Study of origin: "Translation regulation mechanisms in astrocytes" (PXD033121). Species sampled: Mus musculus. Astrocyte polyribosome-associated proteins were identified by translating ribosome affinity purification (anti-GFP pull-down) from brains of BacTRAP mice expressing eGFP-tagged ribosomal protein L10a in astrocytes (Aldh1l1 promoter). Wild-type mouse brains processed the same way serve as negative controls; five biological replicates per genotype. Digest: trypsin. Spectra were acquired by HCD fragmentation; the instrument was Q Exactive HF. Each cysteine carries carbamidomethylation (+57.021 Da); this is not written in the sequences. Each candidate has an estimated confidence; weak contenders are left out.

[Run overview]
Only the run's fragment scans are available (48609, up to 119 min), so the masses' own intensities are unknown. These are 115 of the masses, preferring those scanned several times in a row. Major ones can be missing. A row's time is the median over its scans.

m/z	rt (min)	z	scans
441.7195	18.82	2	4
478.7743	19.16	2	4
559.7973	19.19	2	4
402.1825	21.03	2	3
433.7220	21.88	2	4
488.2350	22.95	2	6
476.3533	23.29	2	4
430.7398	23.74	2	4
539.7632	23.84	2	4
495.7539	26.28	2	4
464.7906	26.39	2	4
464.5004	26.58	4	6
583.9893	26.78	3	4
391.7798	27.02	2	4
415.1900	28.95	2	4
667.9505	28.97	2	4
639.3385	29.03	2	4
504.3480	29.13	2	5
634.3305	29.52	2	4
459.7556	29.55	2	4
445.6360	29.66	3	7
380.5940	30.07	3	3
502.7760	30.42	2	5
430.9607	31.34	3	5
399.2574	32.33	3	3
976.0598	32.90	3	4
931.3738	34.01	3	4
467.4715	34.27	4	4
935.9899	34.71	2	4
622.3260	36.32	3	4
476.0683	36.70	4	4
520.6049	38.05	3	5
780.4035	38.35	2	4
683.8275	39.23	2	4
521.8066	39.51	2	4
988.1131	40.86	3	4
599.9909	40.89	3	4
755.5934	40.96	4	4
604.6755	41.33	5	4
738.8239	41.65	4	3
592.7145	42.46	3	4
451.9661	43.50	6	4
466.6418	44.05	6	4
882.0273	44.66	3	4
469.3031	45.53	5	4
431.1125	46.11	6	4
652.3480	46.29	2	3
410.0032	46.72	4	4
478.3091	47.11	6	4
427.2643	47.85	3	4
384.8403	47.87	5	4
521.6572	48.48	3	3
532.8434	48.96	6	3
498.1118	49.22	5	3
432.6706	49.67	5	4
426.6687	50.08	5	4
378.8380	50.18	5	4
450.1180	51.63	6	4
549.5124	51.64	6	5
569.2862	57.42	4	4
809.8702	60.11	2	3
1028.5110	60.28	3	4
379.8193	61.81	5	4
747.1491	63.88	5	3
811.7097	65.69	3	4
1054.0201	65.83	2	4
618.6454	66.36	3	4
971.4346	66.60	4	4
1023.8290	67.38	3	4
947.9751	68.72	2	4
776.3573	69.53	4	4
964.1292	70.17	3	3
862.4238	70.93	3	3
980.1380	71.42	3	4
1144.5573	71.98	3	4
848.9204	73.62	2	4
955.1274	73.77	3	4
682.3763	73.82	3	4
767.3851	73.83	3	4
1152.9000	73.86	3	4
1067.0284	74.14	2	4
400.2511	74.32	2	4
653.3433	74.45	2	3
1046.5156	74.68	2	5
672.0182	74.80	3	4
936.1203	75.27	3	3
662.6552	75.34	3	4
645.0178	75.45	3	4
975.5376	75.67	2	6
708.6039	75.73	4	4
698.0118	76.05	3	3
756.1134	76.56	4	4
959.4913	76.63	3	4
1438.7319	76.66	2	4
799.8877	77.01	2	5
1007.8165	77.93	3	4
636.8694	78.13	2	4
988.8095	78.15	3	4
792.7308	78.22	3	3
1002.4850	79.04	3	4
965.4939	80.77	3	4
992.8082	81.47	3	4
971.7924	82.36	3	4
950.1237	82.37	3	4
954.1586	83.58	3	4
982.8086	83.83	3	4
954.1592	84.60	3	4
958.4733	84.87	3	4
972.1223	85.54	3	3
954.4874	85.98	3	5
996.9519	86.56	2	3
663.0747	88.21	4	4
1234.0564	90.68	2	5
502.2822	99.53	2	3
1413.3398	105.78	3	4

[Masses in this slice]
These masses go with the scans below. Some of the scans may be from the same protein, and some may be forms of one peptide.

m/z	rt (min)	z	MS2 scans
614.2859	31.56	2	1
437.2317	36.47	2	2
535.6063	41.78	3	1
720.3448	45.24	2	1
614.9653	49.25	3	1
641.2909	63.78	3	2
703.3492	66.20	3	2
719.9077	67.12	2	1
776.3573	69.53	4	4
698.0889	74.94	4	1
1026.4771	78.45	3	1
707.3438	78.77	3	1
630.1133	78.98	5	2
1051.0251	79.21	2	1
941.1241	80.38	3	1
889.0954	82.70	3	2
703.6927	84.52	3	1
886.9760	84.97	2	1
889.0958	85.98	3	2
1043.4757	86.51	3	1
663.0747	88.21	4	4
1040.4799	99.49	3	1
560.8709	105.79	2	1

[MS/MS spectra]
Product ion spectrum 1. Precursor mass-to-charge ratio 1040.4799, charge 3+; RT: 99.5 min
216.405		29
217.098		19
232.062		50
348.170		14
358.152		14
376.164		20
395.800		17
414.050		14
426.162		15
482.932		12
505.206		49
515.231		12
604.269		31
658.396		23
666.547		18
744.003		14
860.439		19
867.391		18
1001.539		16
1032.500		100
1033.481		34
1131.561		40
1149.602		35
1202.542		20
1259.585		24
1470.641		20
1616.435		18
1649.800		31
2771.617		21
Annotation:
y5: 658.396
y7: 860.439
y9: 1032.500
y10: 1131.561
y15: 1649.800
b2: 376.164
b3: 505.206
b4: 604.269
b12: 1470.641
b2-H2O: 358.152
a2: 348.170
Sequence: [Acetyl]-FWEVISDEHGIDPSGNYVGDSDLQLER
How sure: less likely
Protein: Tubulin beta-3 chain (Tubb3, Q9ERD7), if the peptide is right

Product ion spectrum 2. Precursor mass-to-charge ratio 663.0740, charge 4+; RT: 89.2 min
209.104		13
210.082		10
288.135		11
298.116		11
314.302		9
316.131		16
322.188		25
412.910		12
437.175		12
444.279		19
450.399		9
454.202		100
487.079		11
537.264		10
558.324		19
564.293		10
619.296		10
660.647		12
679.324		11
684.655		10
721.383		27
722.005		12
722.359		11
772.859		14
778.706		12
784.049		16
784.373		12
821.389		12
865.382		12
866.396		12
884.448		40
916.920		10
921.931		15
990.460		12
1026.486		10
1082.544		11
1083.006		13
Annotation:
y4: 444.279
y5: 558.324
y6: 721.383
y7: 884.448
y9^2: 564.293
y11^2: 679.324
y13^2: 865.382
y14^2: 921.931
y15^2: 990.460
y15^3: 660.647
y17^2: 1082.544
y18^3: 784.049
int LAH: 322.188
Sequence: GLEWLAHIWWN[Deamidated]DDKYYNPSLK
How sure: highly likely
Protein: Immunoglobulin heavy variable V8-5 (Ighv8-5, A0A0A6YY60)

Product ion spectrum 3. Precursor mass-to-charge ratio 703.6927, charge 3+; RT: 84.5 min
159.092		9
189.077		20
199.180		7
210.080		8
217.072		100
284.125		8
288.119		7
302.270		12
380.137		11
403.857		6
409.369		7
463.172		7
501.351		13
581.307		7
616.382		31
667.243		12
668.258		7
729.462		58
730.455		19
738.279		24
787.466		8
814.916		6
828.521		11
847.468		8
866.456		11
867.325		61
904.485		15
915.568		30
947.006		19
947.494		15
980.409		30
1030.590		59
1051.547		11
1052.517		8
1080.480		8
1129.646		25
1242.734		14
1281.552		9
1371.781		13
Annotation: no assignments
Sequence: no confident match

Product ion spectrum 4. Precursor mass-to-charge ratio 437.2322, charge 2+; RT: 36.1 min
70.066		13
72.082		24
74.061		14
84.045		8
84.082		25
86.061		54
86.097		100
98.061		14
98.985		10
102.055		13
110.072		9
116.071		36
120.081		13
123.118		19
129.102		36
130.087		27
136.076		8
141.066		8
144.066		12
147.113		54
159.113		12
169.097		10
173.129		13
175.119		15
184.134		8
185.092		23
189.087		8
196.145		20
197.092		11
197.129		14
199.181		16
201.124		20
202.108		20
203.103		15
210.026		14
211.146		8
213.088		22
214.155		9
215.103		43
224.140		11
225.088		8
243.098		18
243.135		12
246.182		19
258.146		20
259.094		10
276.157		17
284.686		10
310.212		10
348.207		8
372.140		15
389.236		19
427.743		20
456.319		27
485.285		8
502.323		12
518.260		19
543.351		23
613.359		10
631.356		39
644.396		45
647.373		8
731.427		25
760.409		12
Annotation:
y1: 147.113
y2: 276.157
y3: 389.236
y4: 502.323
y6: 760.409
b2: 243.098
b3: 372.140
y1-H2O: 129.102
y1-NH3: 130.087
y2-H2O: 258.146
y5-H2O: 613.359
b2-H2O: 225.088
a1: 86.061
a2: 215.103
immonium E-H2O: 84.045
immonium K-NH3: 84.082
immonium L/I: 86.097
immonium E: 102.055
Sequence: [Acetyl]-AEEILEK
How sure: highly likely
Protein: Large ribosomal subunit protein uL5 (Rpl11, Q9CXW4)

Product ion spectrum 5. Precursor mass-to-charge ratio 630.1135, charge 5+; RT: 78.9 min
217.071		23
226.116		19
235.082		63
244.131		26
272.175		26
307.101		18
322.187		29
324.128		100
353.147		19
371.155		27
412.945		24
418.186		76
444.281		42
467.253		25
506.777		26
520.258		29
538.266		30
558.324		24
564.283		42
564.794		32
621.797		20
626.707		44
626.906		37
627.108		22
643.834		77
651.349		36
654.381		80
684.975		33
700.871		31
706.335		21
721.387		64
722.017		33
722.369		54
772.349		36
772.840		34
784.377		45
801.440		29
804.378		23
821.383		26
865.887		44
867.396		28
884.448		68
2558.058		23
Annotation:
y4: 444.281
y5: 558.324
y6: 721.387
y7: 884.448
y8^2: 506.777
y9^2: 564.283
y10^2: 621.797
y12^2: 772.349
y17^3: 722.017
b2: 226.116
b4-NH3: 353.147
b6-NH3: 538.266
b7-NH3: 651.349
b12-H2O^2: 643.834
b13-NH3^2: 700.871
parent-NH3^5: 626.707
int LAH: 322.187
parent-NH3^5+i: 626.906
parent-NH3^5+2i: 627.108
Sequence: QPSGKGLEWLAHIWWDDDKYYNP[Oxidation]ALK
How sure: about even
Protein: a variant or close relative of Fab4201 heavy chain (A0A0M3KL48), if the peptide is right

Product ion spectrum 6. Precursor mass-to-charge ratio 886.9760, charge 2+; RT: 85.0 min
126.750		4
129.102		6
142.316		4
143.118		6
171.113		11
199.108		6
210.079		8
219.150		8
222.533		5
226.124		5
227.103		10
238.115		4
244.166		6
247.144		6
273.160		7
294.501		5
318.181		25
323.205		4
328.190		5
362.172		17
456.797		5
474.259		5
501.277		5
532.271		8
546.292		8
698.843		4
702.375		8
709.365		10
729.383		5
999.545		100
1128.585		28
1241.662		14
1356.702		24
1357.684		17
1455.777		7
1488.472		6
Annotation: no assignments
Sequence: not identified

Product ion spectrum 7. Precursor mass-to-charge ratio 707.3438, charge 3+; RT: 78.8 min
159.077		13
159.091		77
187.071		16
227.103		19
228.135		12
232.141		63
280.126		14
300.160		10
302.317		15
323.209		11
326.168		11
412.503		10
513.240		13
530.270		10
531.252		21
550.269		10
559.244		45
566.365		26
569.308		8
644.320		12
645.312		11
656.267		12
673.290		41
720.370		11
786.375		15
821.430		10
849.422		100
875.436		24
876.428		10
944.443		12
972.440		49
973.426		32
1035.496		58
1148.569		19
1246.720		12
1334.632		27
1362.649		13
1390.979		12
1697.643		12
Annotation: no assignments
Sequence: unidentified

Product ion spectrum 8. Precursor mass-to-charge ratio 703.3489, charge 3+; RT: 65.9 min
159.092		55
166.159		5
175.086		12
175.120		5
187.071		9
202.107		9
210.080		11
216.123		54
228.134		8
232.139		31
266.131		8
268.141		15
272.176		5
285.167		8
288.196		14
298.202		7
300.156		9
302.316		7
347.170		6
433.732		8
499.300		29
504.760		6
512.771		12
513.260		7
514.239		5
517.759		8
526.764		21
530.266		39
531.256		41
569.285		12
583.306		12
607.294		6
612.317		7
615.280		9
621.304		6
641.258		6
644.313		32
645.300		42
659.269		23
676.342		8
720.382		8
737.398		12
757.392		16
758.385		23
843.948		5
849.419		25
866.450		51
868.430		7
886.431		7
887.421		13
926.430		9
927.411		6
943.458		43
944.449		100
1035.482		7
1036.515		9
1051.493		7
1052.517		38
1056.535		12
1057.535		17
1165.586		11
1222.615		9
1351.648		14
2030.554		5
Annotation:
y1: 175.120
y9: 1052.517
y9^2: 526.764
y10: 1165.586
y10^2: 583.306
y15^2: 868.430
y16^3: 612.317
b2: 187.071
b9: 943.458
b10: 1056.535
y6-H2O: 720.382
y7-H2O: 849.419
y9-NH3: 1035.482
y9-H2O^2: 517.759
int VAE: 300.156
immonium W: 159.092
Sequence: DASVAEAWLLGQEP[Oxidation]YLSSR
How sure: less likely
Protein: Spectrin beta chain, non-erythrocytic 1 (Sptbn1, Q62261), if the peptide is right

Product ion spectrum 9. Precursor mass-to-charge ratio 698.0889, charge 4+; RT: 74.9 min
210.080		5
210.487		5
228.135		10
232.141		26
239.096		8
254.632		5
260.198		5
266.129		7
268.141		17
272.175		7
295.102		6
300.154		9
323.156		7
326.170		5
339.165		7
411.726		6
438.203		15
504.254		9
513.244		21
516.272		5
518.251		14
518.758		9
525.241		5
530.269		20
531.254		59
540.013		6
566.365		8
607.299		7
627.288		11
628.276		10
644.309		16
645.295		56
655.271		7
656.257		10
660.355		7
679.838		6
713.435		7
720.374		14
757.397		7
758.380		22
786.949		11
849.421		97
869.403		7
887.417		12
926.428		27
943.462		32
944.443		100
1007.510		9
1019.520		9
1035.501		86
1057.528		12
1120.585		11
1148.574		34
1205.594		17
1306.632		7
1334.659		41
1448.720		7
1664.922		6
Annotation: no assignments
Sequence: none found

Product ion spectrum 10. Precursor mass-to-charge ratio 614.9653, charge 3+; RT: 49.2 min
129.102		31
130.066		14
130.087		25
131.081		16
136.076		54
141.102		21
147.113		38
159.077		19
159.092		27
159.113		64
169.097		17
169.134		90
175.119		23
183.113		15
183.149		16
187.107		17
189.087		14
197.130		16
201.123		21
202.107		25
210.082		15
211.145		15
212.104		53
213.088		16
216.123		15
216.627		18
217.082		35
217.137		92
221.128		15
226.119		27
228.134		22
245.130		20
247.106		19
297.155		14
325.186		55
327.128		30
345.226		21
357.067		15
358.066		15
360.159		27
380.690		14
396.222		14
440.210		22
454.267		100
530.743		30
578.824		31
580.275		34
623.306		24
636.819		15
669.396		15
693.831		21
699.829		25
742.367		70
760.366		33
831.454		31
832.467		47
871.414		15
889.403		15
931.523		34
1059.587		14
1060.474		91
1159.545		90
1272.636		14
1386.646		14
Annotation:
y1: 175.119
y3: 345.226
y5: 623.306
y6: 760.366
y6^2: 380.690
y7: 889.403
y9: 1060.474
y9^2: 530.743
y10: 1159.545
y10^2: 580.275
y11: 1272.636
y11^2: 636.819
y12^2: 693.831
y13^2: 742.367
b2: 245.130
b3: 360.159
y7-H2O: 871.414
a2: 217.137
int PNI: 325.186
int DPN: 327.128
int DPNI: 440.210
immonium Y: 136.076
Sequence: IMDPNIVGNEHYDVAR
How sure: almost certain
Protein: ATP synthase F(1) complex catalytic subunit beta, mitochondrial (Atp5f1b, P56480)

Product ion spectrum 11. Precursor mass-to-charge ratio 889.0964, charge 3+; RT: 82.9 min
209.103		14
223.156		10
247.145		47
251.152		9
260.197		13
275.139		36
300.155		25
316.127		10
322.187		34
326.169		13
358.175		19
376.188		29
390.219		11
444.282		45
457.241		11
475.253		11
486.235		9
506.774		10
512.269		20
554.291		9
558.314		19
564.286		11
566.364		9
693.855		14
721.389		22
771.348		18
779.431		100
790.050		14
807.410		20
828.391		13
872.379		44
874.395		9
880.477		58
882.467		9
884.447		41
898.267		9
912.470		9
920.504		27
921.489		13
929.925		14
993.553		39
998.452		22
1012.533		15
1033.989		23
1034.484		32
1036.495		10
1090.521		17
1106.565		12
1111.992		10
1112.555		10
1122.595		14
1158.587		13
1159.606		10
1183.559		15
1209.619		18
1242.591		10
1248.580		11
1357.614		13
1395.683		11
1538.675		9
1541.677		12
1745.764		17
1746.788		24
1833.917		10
Annotation: no assignments
Sequence: unidentified

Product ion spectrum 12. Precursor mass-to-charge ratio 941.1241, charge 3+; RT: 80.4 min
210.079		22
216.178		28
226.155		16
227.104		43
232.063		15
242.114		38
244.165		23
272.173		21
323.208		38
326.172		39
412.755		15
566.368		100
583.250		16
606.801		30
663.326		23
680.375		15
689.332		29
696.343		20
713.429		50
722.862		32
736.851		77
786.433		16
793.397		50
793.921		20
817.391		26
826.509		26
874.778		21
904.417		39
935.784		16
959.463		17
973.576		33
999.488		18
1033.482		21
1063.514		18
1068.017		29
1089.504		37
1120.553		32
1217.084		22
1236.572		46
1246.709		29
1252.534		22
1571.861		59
Annotation:
y6: 689.332
y8: 817.391
y9: 904.417
y11: 1089.504
y12: 1236.572
y19^2: 1063.514
y22^2: 1217.084
b3: 242.114
b7: 696.343
b12^2: 663.326
b13^2: 736.851
b14^2: 793.397
b17^2: 959.463
Sequence: [Delta:H(2)C(2)]-SGAFGHLFRPDNFIFGQSGAGNNWAK
How sure: less likely
Protein: Tubulin beta-3 chain (Tubb3, Q9ERD7), if the peptide is right

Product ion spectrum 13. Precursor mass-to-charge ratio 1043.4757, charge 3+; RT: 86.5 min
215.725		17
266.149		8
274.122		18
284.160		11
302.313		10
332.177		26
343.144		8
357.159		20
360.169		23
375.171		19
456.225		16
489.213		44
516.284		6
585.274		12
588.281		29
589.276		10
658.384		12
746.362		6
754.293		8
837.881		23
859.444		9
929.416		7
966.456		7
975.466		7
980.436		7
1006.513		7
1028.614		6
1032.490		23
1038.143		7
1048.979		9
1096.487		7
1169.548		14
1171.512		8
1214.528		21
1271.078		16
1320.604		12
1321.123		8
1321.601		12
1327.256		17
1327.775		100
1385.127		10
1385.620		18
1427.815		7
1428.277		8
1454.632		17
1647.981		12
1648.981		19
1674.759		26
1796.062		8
Annotation:
y5: 658.384
y8: 975.466
y9: 1032.490
y10: 1169.548
y15: 1674.759
y15^2: 837.881
y22^2: 1214.528
y23^2: 1271.078
y24^2: 1320.604
y25^2: 1385.127
b2: 360.169
b3: 489.213
b4: 588.281
b9^2: 585.274
b12: 1454.632
b17^2: 980.436
b18^2: 1048.979
b11-H2O: 1321.601
a2: 332.177
y25^2+i: 1385.620
Sequence: [Delta:H(2)C(2)]-FWEVISDEHGIDPTGSYHGDSDLQLER
How sure: less likely
Protein: Tubulin beta-2A chain (Tubb2a, Q7TMM9) (or a close relative), if the peptide is right

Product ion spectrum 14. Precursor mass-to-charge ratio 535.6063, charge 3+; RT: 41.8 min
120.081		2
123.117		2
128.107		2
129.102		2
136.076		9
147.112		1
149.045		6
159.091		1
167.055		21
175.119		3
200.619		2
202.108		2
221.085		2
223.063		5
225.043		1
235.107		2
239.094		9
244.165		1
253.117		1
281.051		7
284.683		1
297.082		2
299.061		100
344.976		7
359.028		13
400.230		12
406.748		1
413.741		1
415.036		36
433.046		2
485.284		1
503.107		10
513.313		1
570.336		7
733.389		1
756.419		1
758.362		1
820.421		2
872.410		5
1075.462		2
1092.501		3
Annotation:
y1: 175.119
y3: 400.230
y3^2: 200.619
y4: 513.313
y5: 570.336
b6: 758.362
b7: 872.410
b9: 1092.501
b9-NH3: 1075.462
a1: 128.107
immonium Y: 136.076
Sequence: [Acetyl]-LTRDETNYGIPQR
How sure: more likely than not
Protein: Small ribosomal subunit protein RACK1 (Rack1, P68040), if the peptide is right

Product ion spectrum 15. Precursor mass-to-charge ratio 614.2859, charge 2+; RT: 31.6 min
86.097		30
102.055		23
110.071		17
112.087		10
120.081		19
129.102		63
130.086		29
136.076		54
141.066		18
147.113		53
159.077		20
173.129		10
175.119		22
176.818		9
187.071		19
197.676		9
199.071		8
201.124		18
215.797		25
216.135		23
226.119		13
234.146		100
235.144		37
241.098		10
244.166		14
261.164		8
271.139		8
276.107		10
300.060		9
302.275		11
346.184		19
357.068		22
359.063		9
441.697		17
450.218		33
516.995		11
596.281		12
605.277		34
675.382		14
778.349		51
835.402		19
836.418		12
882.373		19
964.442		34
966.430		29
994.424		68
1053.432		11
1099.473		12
Annotation:
y1: 147.113
y2: 234.146
y4: 450.218
y8: 882.373
y8^2: 441.697
b2: 346.184
b6: 778.349
b8: 994.424
y1-H2O: 129.102
y1-NH3: 130.086
y2-H2O: 216.135
a8: 966.430
parent-H2O^2: 605.277
immonium E: 102.055
immonium R-NH3: 112.087
immonium F: 120.081
immonium Y: 136.076
Sequence: [Acetyl]-RFPGYDSESK
How sure: about even
Protein: Large ribosomal subunit protein uL18 (Rpl5, P47962), if the peptide is right

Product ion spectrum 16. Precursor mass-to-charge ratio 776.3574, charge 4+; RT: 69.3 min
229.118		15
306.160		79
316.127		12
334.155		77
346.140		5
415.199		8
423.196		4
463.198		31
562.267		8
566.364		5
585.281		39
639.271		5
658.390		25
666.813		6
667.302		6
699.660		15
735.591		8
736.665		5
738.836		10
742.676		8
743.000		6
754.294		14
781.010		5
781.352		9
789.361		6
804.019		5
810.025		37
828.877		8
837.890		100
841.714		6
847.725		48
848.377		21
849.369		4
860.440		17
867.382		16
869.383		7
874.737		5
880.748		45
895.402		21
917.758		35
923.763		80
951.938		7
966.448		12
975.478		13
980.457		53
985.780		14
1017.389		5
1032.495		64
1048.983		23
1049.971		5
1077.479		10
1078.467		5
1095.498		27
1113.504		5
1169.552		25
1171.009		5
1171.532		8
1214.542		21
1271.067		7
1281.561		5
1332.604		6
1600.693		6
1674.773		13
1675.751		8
Annotation:
y5: 658.390
y7: 860.440
y8: 975.478
y9: 1032.495
y10: 1169.552
y10^2: 585.281
y11: 1332.604
y11^2: 666.813
y13^2: 738.836
y14^2: 789.361
y15: 1674.773
y15^2: 837.890
y16^2: 895.402
y17^2: 951.938
y18^2: 980.457
y19^2: 1048.983
y19^3: 699.660
y20^2: 1113.504
y20^3: 742.676
y21^2: 1171.009
y21^3: 781.010
y22^2: 1214.542
y22^3: 810.025
y23^2: 1271.067
y23^3: 847.725
y24^3: 880.748
y25^3: 923.763
y26^3: 985.780
b2: 334.155
b3: 463.198
b4: 562.267
y15-H2O^2: 828.877
a2: 306.160
int EV: 229.118
int WE: 316.127
int WEV: 415.199
int HGID: 423.196
Sequence: FWEVISDEHGIDPTGSYHGDSDLQLER
How sure: almost certain
Protein: Tubulin beta-2A chain (Tubb2a, Q7TMM9) (or a close relative)

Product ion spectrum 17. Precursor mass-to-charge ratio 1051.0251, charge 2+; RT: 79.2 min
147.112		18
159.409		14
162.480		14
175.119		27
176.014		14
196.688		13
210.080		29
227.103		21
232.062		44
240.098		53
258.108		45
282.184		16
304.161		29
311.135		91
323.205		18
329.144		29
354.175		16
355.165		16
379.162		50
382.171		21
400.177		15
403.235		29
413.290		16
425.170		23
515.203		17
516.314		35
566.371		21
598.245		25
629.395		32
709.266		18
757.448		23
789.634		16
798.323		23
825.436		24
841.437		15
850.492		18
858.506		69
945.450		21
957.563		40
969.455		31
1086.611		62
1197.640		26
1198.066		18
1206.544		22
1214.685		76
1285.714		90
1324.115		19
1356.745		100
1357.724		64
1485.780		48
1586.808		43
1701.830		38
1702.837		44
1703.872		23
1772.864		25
Annotation:
y1: 175.119
y2: 304.161
y3: 403.235
y4: 516.314
y5: 629.395
y6: 757.448
y7: 858.506
y8: 957.563
y9: 1086.611
y10: 1214.685
y11: 1285.714
y12: 1356.745
y13: 1485.780
y14: 1586.808
b2: 258.108
b3: 329.144
b4: 400.177
b5: 515.203
y10-NH3: 1197.640
b2-H2O: 240.098
b3-H2O: 311.135
b4-H2O: 382.171
b6-H2O: 598.245
b8-H2O: 798.323
Sequence: EQAADTEAAQEVTQLLVER
How sure: almost certain
Protein: AP-3 complex subunit delta-1 (Ap3d1, O54774)

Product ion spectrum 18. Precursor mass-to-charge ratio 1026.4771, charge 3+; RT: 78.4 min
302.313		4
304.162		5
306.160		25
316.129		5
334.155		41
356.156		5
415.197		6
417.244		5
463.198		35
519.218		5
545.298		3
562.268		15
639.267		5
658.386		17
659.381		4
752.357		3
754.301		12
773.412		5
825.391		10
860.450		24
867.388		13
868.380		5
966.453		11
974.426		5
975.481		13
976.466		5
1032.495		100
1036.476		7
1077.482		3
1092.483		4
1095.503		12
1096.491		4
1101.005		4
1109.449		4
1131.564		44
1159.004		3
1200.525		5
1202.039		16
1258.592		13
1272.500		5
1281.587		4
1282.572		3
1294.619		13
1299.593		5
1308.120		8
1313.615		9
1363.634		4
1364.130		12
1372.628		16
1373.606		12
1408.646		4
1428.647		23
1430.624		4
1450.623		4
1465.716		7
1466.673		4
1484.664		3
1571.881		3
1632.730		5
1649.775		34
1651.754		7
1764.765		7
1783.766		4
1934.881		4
Annotation:
y2: 304.162
y3: 417.244
y4: 545.298
y5: 658.386
y6: 773.412
y7: 860.450
y8: 975.481
y9: 1032.495
y10: 1131.564
y11: 1294.619
y12: 1408.646
y13: 1465.716
y15: 1649.775
y15^2: 825.391
y18: 1934.881
y19^2: 1036.476
y20^2: 1101.005
y22^2: 1202.039
y23^2: 1258.592
y24^2: 1308.120
y25^2: 1372.628
b2: 334.155
b3: 463.198
b4: 562.268
b10: 1200.525
b11: 1313.615
b12: 1428.647
b16: 1783.766
y15-NH3: 1632.730
y20-NH3^2: 1092.483
y24-NH3^2: 1299.593
y25-H2O^2: 1363.634
y25-NH3^2: 1364.130
b15-H2O: 1651.754
a2: 306.160
int WE: 316.129
int PSGN: 356.156
int WEV: 415.197
int PSGNY: 519.218
Sequence: FWEVISDEHGIDPSGNYVGDSDLQLER
How sure: almost certain
Protein: Tubulin beta-3 chain (Tubb3, Q9ERD7)

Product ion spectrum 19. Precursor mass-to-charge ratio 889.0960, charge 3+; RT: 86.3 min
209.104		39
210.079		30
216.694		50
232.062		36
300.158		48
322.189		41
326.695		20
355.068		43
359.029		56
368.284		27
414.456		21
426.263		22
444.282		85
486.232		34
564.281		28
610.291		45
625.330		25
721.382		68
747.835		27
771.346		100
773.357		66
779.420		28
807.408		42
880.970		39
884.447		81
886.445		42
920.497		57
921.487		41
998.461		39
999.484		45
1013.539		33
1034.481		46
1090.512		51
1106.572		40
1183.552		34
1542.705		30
Annotation: no assignments
Sequence: unidentified

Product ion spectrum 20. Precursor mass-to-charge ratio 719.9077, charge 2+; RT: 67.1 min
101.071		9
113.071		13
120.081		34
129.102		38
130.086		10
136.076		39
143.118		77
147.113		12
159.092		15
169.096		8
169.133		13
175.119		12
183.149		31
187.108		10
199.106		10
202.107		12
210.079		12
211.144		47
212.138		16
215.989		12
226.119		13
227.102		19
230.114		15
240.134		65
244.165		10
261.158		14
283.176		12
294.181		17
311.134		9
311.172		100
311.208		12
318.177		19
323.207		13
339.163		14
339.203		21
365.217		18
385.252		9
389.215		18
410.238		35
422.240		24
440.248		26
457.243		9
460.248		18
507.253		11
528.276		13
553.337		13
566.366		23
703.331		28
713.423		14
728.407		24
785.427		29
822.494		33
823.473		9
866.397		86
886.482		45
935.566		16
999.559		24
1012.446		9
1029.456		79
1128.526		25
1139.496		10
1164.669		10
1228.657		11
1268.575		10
Annotation:
y1: 175.119
y3: 385.252
y6: 728.407
y7: 785.427
y8: 886.482
y9: 999.559
y11: 1228.657
b2: 211.144
b4: 440.248
b5: 553.337
y9-CH4SO: 935.566
y11-CH4SO: 1164.669
b3-H2O: 294.181
b4-H2O: 422.240
a2: 183.149
int VM[Oxidation]PI: 457.243
immonium Q: 101.071
Sequence: [Delta:H(2)C(2)]-LATQLTGPVM[Oxidation]PIR
How sure: highly likely
Protein: Large ribosomal subunit protein eL13 (Rpl13, P47963)

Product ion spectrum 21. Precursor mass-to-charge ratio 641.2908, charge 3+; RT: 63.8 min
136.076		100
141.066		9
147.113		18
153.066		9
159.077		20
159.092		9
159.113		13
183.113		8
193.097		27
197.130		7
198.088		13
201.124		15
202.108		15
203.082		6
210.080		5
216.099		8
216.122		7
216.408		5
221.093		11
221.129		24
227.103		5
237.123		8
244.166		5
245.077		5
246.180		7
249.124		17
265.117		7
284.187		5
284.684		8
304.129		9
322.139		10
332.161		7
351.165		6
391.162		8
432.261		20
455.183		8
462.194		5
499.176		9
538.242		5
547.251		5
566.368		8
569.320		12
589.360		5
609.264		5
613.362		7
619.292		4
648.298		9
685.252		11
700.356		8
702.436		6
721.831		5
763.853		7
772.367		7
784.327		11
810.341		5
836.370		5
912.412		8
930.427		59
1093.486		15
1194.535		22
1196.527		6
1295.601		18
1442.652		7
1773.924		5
Annotation: no assignments
Sequence: no peptide assigned

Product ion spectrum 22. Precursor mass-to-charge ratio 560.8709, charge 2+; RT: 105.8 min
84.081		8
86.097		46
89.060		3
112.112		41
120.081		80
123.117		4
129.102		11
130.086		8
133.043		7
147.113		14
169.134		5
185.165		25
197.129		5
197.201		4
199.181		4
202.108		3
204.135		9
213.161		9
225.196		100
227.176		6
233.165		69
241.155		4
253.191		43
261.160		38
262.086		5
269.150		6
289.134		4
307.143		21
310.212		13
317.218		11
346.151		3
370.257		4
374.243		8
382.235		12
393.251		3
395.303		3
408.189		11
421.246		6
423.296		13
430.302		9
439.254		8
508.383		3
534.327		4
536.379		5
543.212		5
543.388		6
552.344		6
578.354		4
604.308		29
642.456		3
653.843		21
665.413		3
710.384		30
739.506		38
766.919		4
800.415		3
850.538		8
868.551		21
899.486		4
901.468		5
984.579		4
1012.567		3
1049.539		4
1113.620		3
Annotation:
y1: 147.113
y2: 204.135
y3: 317.218
y4: 430.302
y5: 543.388
y6: 642.456
y7: 739.506
y7^2: 370.257
y8: 868.551
b2: 253.191
b3: 382.235
b5: 578.354
y1-H2O: 129.102
y1-NH3: 130.086
y8-H2O: 850.538
a1: 112.112
a2: 225.196
int PV-CO: 169.134
int VL-CO: 185.165
int PV: 197.129
int LL-CO: 199.181
int VL: 213.161
int LL: 227.176
int PVL: 310.212
int PVLL: 423.296
int LEPV: 439.254
int PVLLL: 536.379
immonium K-NH3: 84.081
immonium L/I: 86.097
Sequence: [Delta:H(2)C(2)]-LLEPVLLLGK
How sure: more likely than not
Protein: Small ribosomal subunit protein uS9 (Rps16, P14131), if the peptide is right

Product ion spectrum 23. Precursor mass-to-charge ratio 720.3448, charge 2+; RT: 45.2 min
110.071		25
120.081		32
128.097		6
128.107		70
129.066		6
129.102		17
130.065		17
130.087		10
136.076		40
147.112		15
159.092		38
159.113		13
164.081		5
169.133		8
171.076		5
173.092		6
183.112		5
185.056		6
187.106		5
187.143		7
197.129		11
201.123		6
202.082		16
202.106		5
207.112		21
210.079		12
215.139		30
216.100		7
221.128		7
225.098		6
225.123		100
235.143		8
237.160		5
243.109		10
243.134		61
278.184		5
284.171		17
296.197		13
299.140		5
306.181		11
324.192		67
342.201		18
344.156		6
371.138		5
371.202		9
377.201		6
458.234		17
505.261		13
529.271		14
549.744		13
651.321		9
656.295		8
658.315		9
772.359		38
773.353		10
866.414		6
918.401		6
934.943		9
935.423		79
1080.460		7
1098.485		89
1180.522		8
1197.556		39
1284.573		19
Annotation:
y1: 147.112
y2: 284.171
y3: 371.202
y4: 458.234
y5: 529.271
y6: 658.315
y7: 772.359
y8: 935.423
y9: 1098.485
y9^2: 549.744
y10: 1197.556
y11: 1284.573
b2: 243.134
b3: 342.201
b4: 505.261
y1-H2O: 129.102
y1-NH3: 130.087
y8-NH3: 918.401
y9-H2O: 1080.460
y10-NH3: 1180.522
b2-H2O: 225.123
b3-H2O: 324.192
a1: 128.107
a2: 215.139
int SV-CO: 159.113
int SV: 187.106
int SH: 225.098
immonium H: 110.071
immonium Y: 136.076
Sequence: [Acetyl]-ISVYYNEASSHK
How sure: highly likely
Protein: Tubulin beta-3 chain (Tubb3, Q9ERD7)

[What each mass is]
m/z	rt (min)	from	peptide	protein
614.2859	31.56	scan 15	[Acetyl]-RFPGYDSESK (only a guess)	Rpl5, if the peptide is right
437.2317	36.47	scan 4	[Acetyl]-AEEILEK	Rpl11
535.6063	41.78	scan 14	[Acetyl]-LTRDETNYGIPQR (uncertain)	Rack1, if the peptide is right
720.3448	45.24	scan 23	[Acetyl]-ISVYYNEASSHK	Tubb3
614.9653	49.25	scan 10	IMDPNIVGNEHYDVAR	Atp5f1b
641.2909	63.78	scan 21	not assigned	-
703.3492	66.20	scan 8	DASVAEAWLLGQEP[Oxidation]YLSSR (only a guess)	Sptbn1, if the peptide is right
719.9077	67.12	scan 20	[Delta:H(2)C(2)]-LATQLTGPVM[Oxidation]PIR	Rpl13
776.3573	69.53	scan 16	FWEVISDEHGIDPTGSYHGDSDLQLER	Tubb2a (or a close relative)
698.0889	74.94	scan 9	not assigned	-
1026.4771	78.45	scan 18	FWEVISDEHGIDPSGNYVGDSDLQLER	Tubb3
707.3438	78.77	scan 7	not assigned	-
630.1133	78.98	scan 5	QPSGKGLEWLAHIWWDDDKYYNP[Oxidation]ALK (only a guess)	a variant or close relative of Fab4201 heavy chain (A0A0M3KL48), if the peptide is right
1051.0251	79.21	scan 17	EQAADTEAAQEVTQLLVER	Ap3d1
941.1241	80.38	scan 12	[Delta:H(2)C(2)]-SGAFGHLFRPDNFIFGQSGAGNNWAK (only a guess)	Tubb3, if the peptide is right
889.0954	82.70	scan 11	not assigned	-
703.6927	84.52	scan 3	not assigned	-
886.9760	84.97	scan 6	not assigned	-
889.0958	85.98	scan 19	not assigned	-
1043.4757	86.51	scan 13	[Delta:H(2)C(2)]-FWEVISDEHGIDPTGSYHGDSDLQLER (only a guess)	Tubb2a (or a close relative), if the peptide is right
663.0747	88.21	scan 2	GLEWLAHIWWN[Deamidated]DDKYYNPSLK	Ighv8-5
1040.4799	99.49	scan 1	[Acetyl]-FWEVISDEHGIDPSGNYVGDSDLQLER (only a guess)	Tubb3, if the peptide is right
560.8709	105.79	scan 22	[Delta:H(2)C(2)]-LLEPVLLLGK (uncertain)	Rps16, if the peptide is right

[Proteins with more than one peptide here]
- Scans 18 and 23: 2 peptides of Tubulin beta-3 chain (Tubb3, Q9ERD7). These scans cover residues 20-58 of its 450 residues. Scans 1 and 12 may belong here too.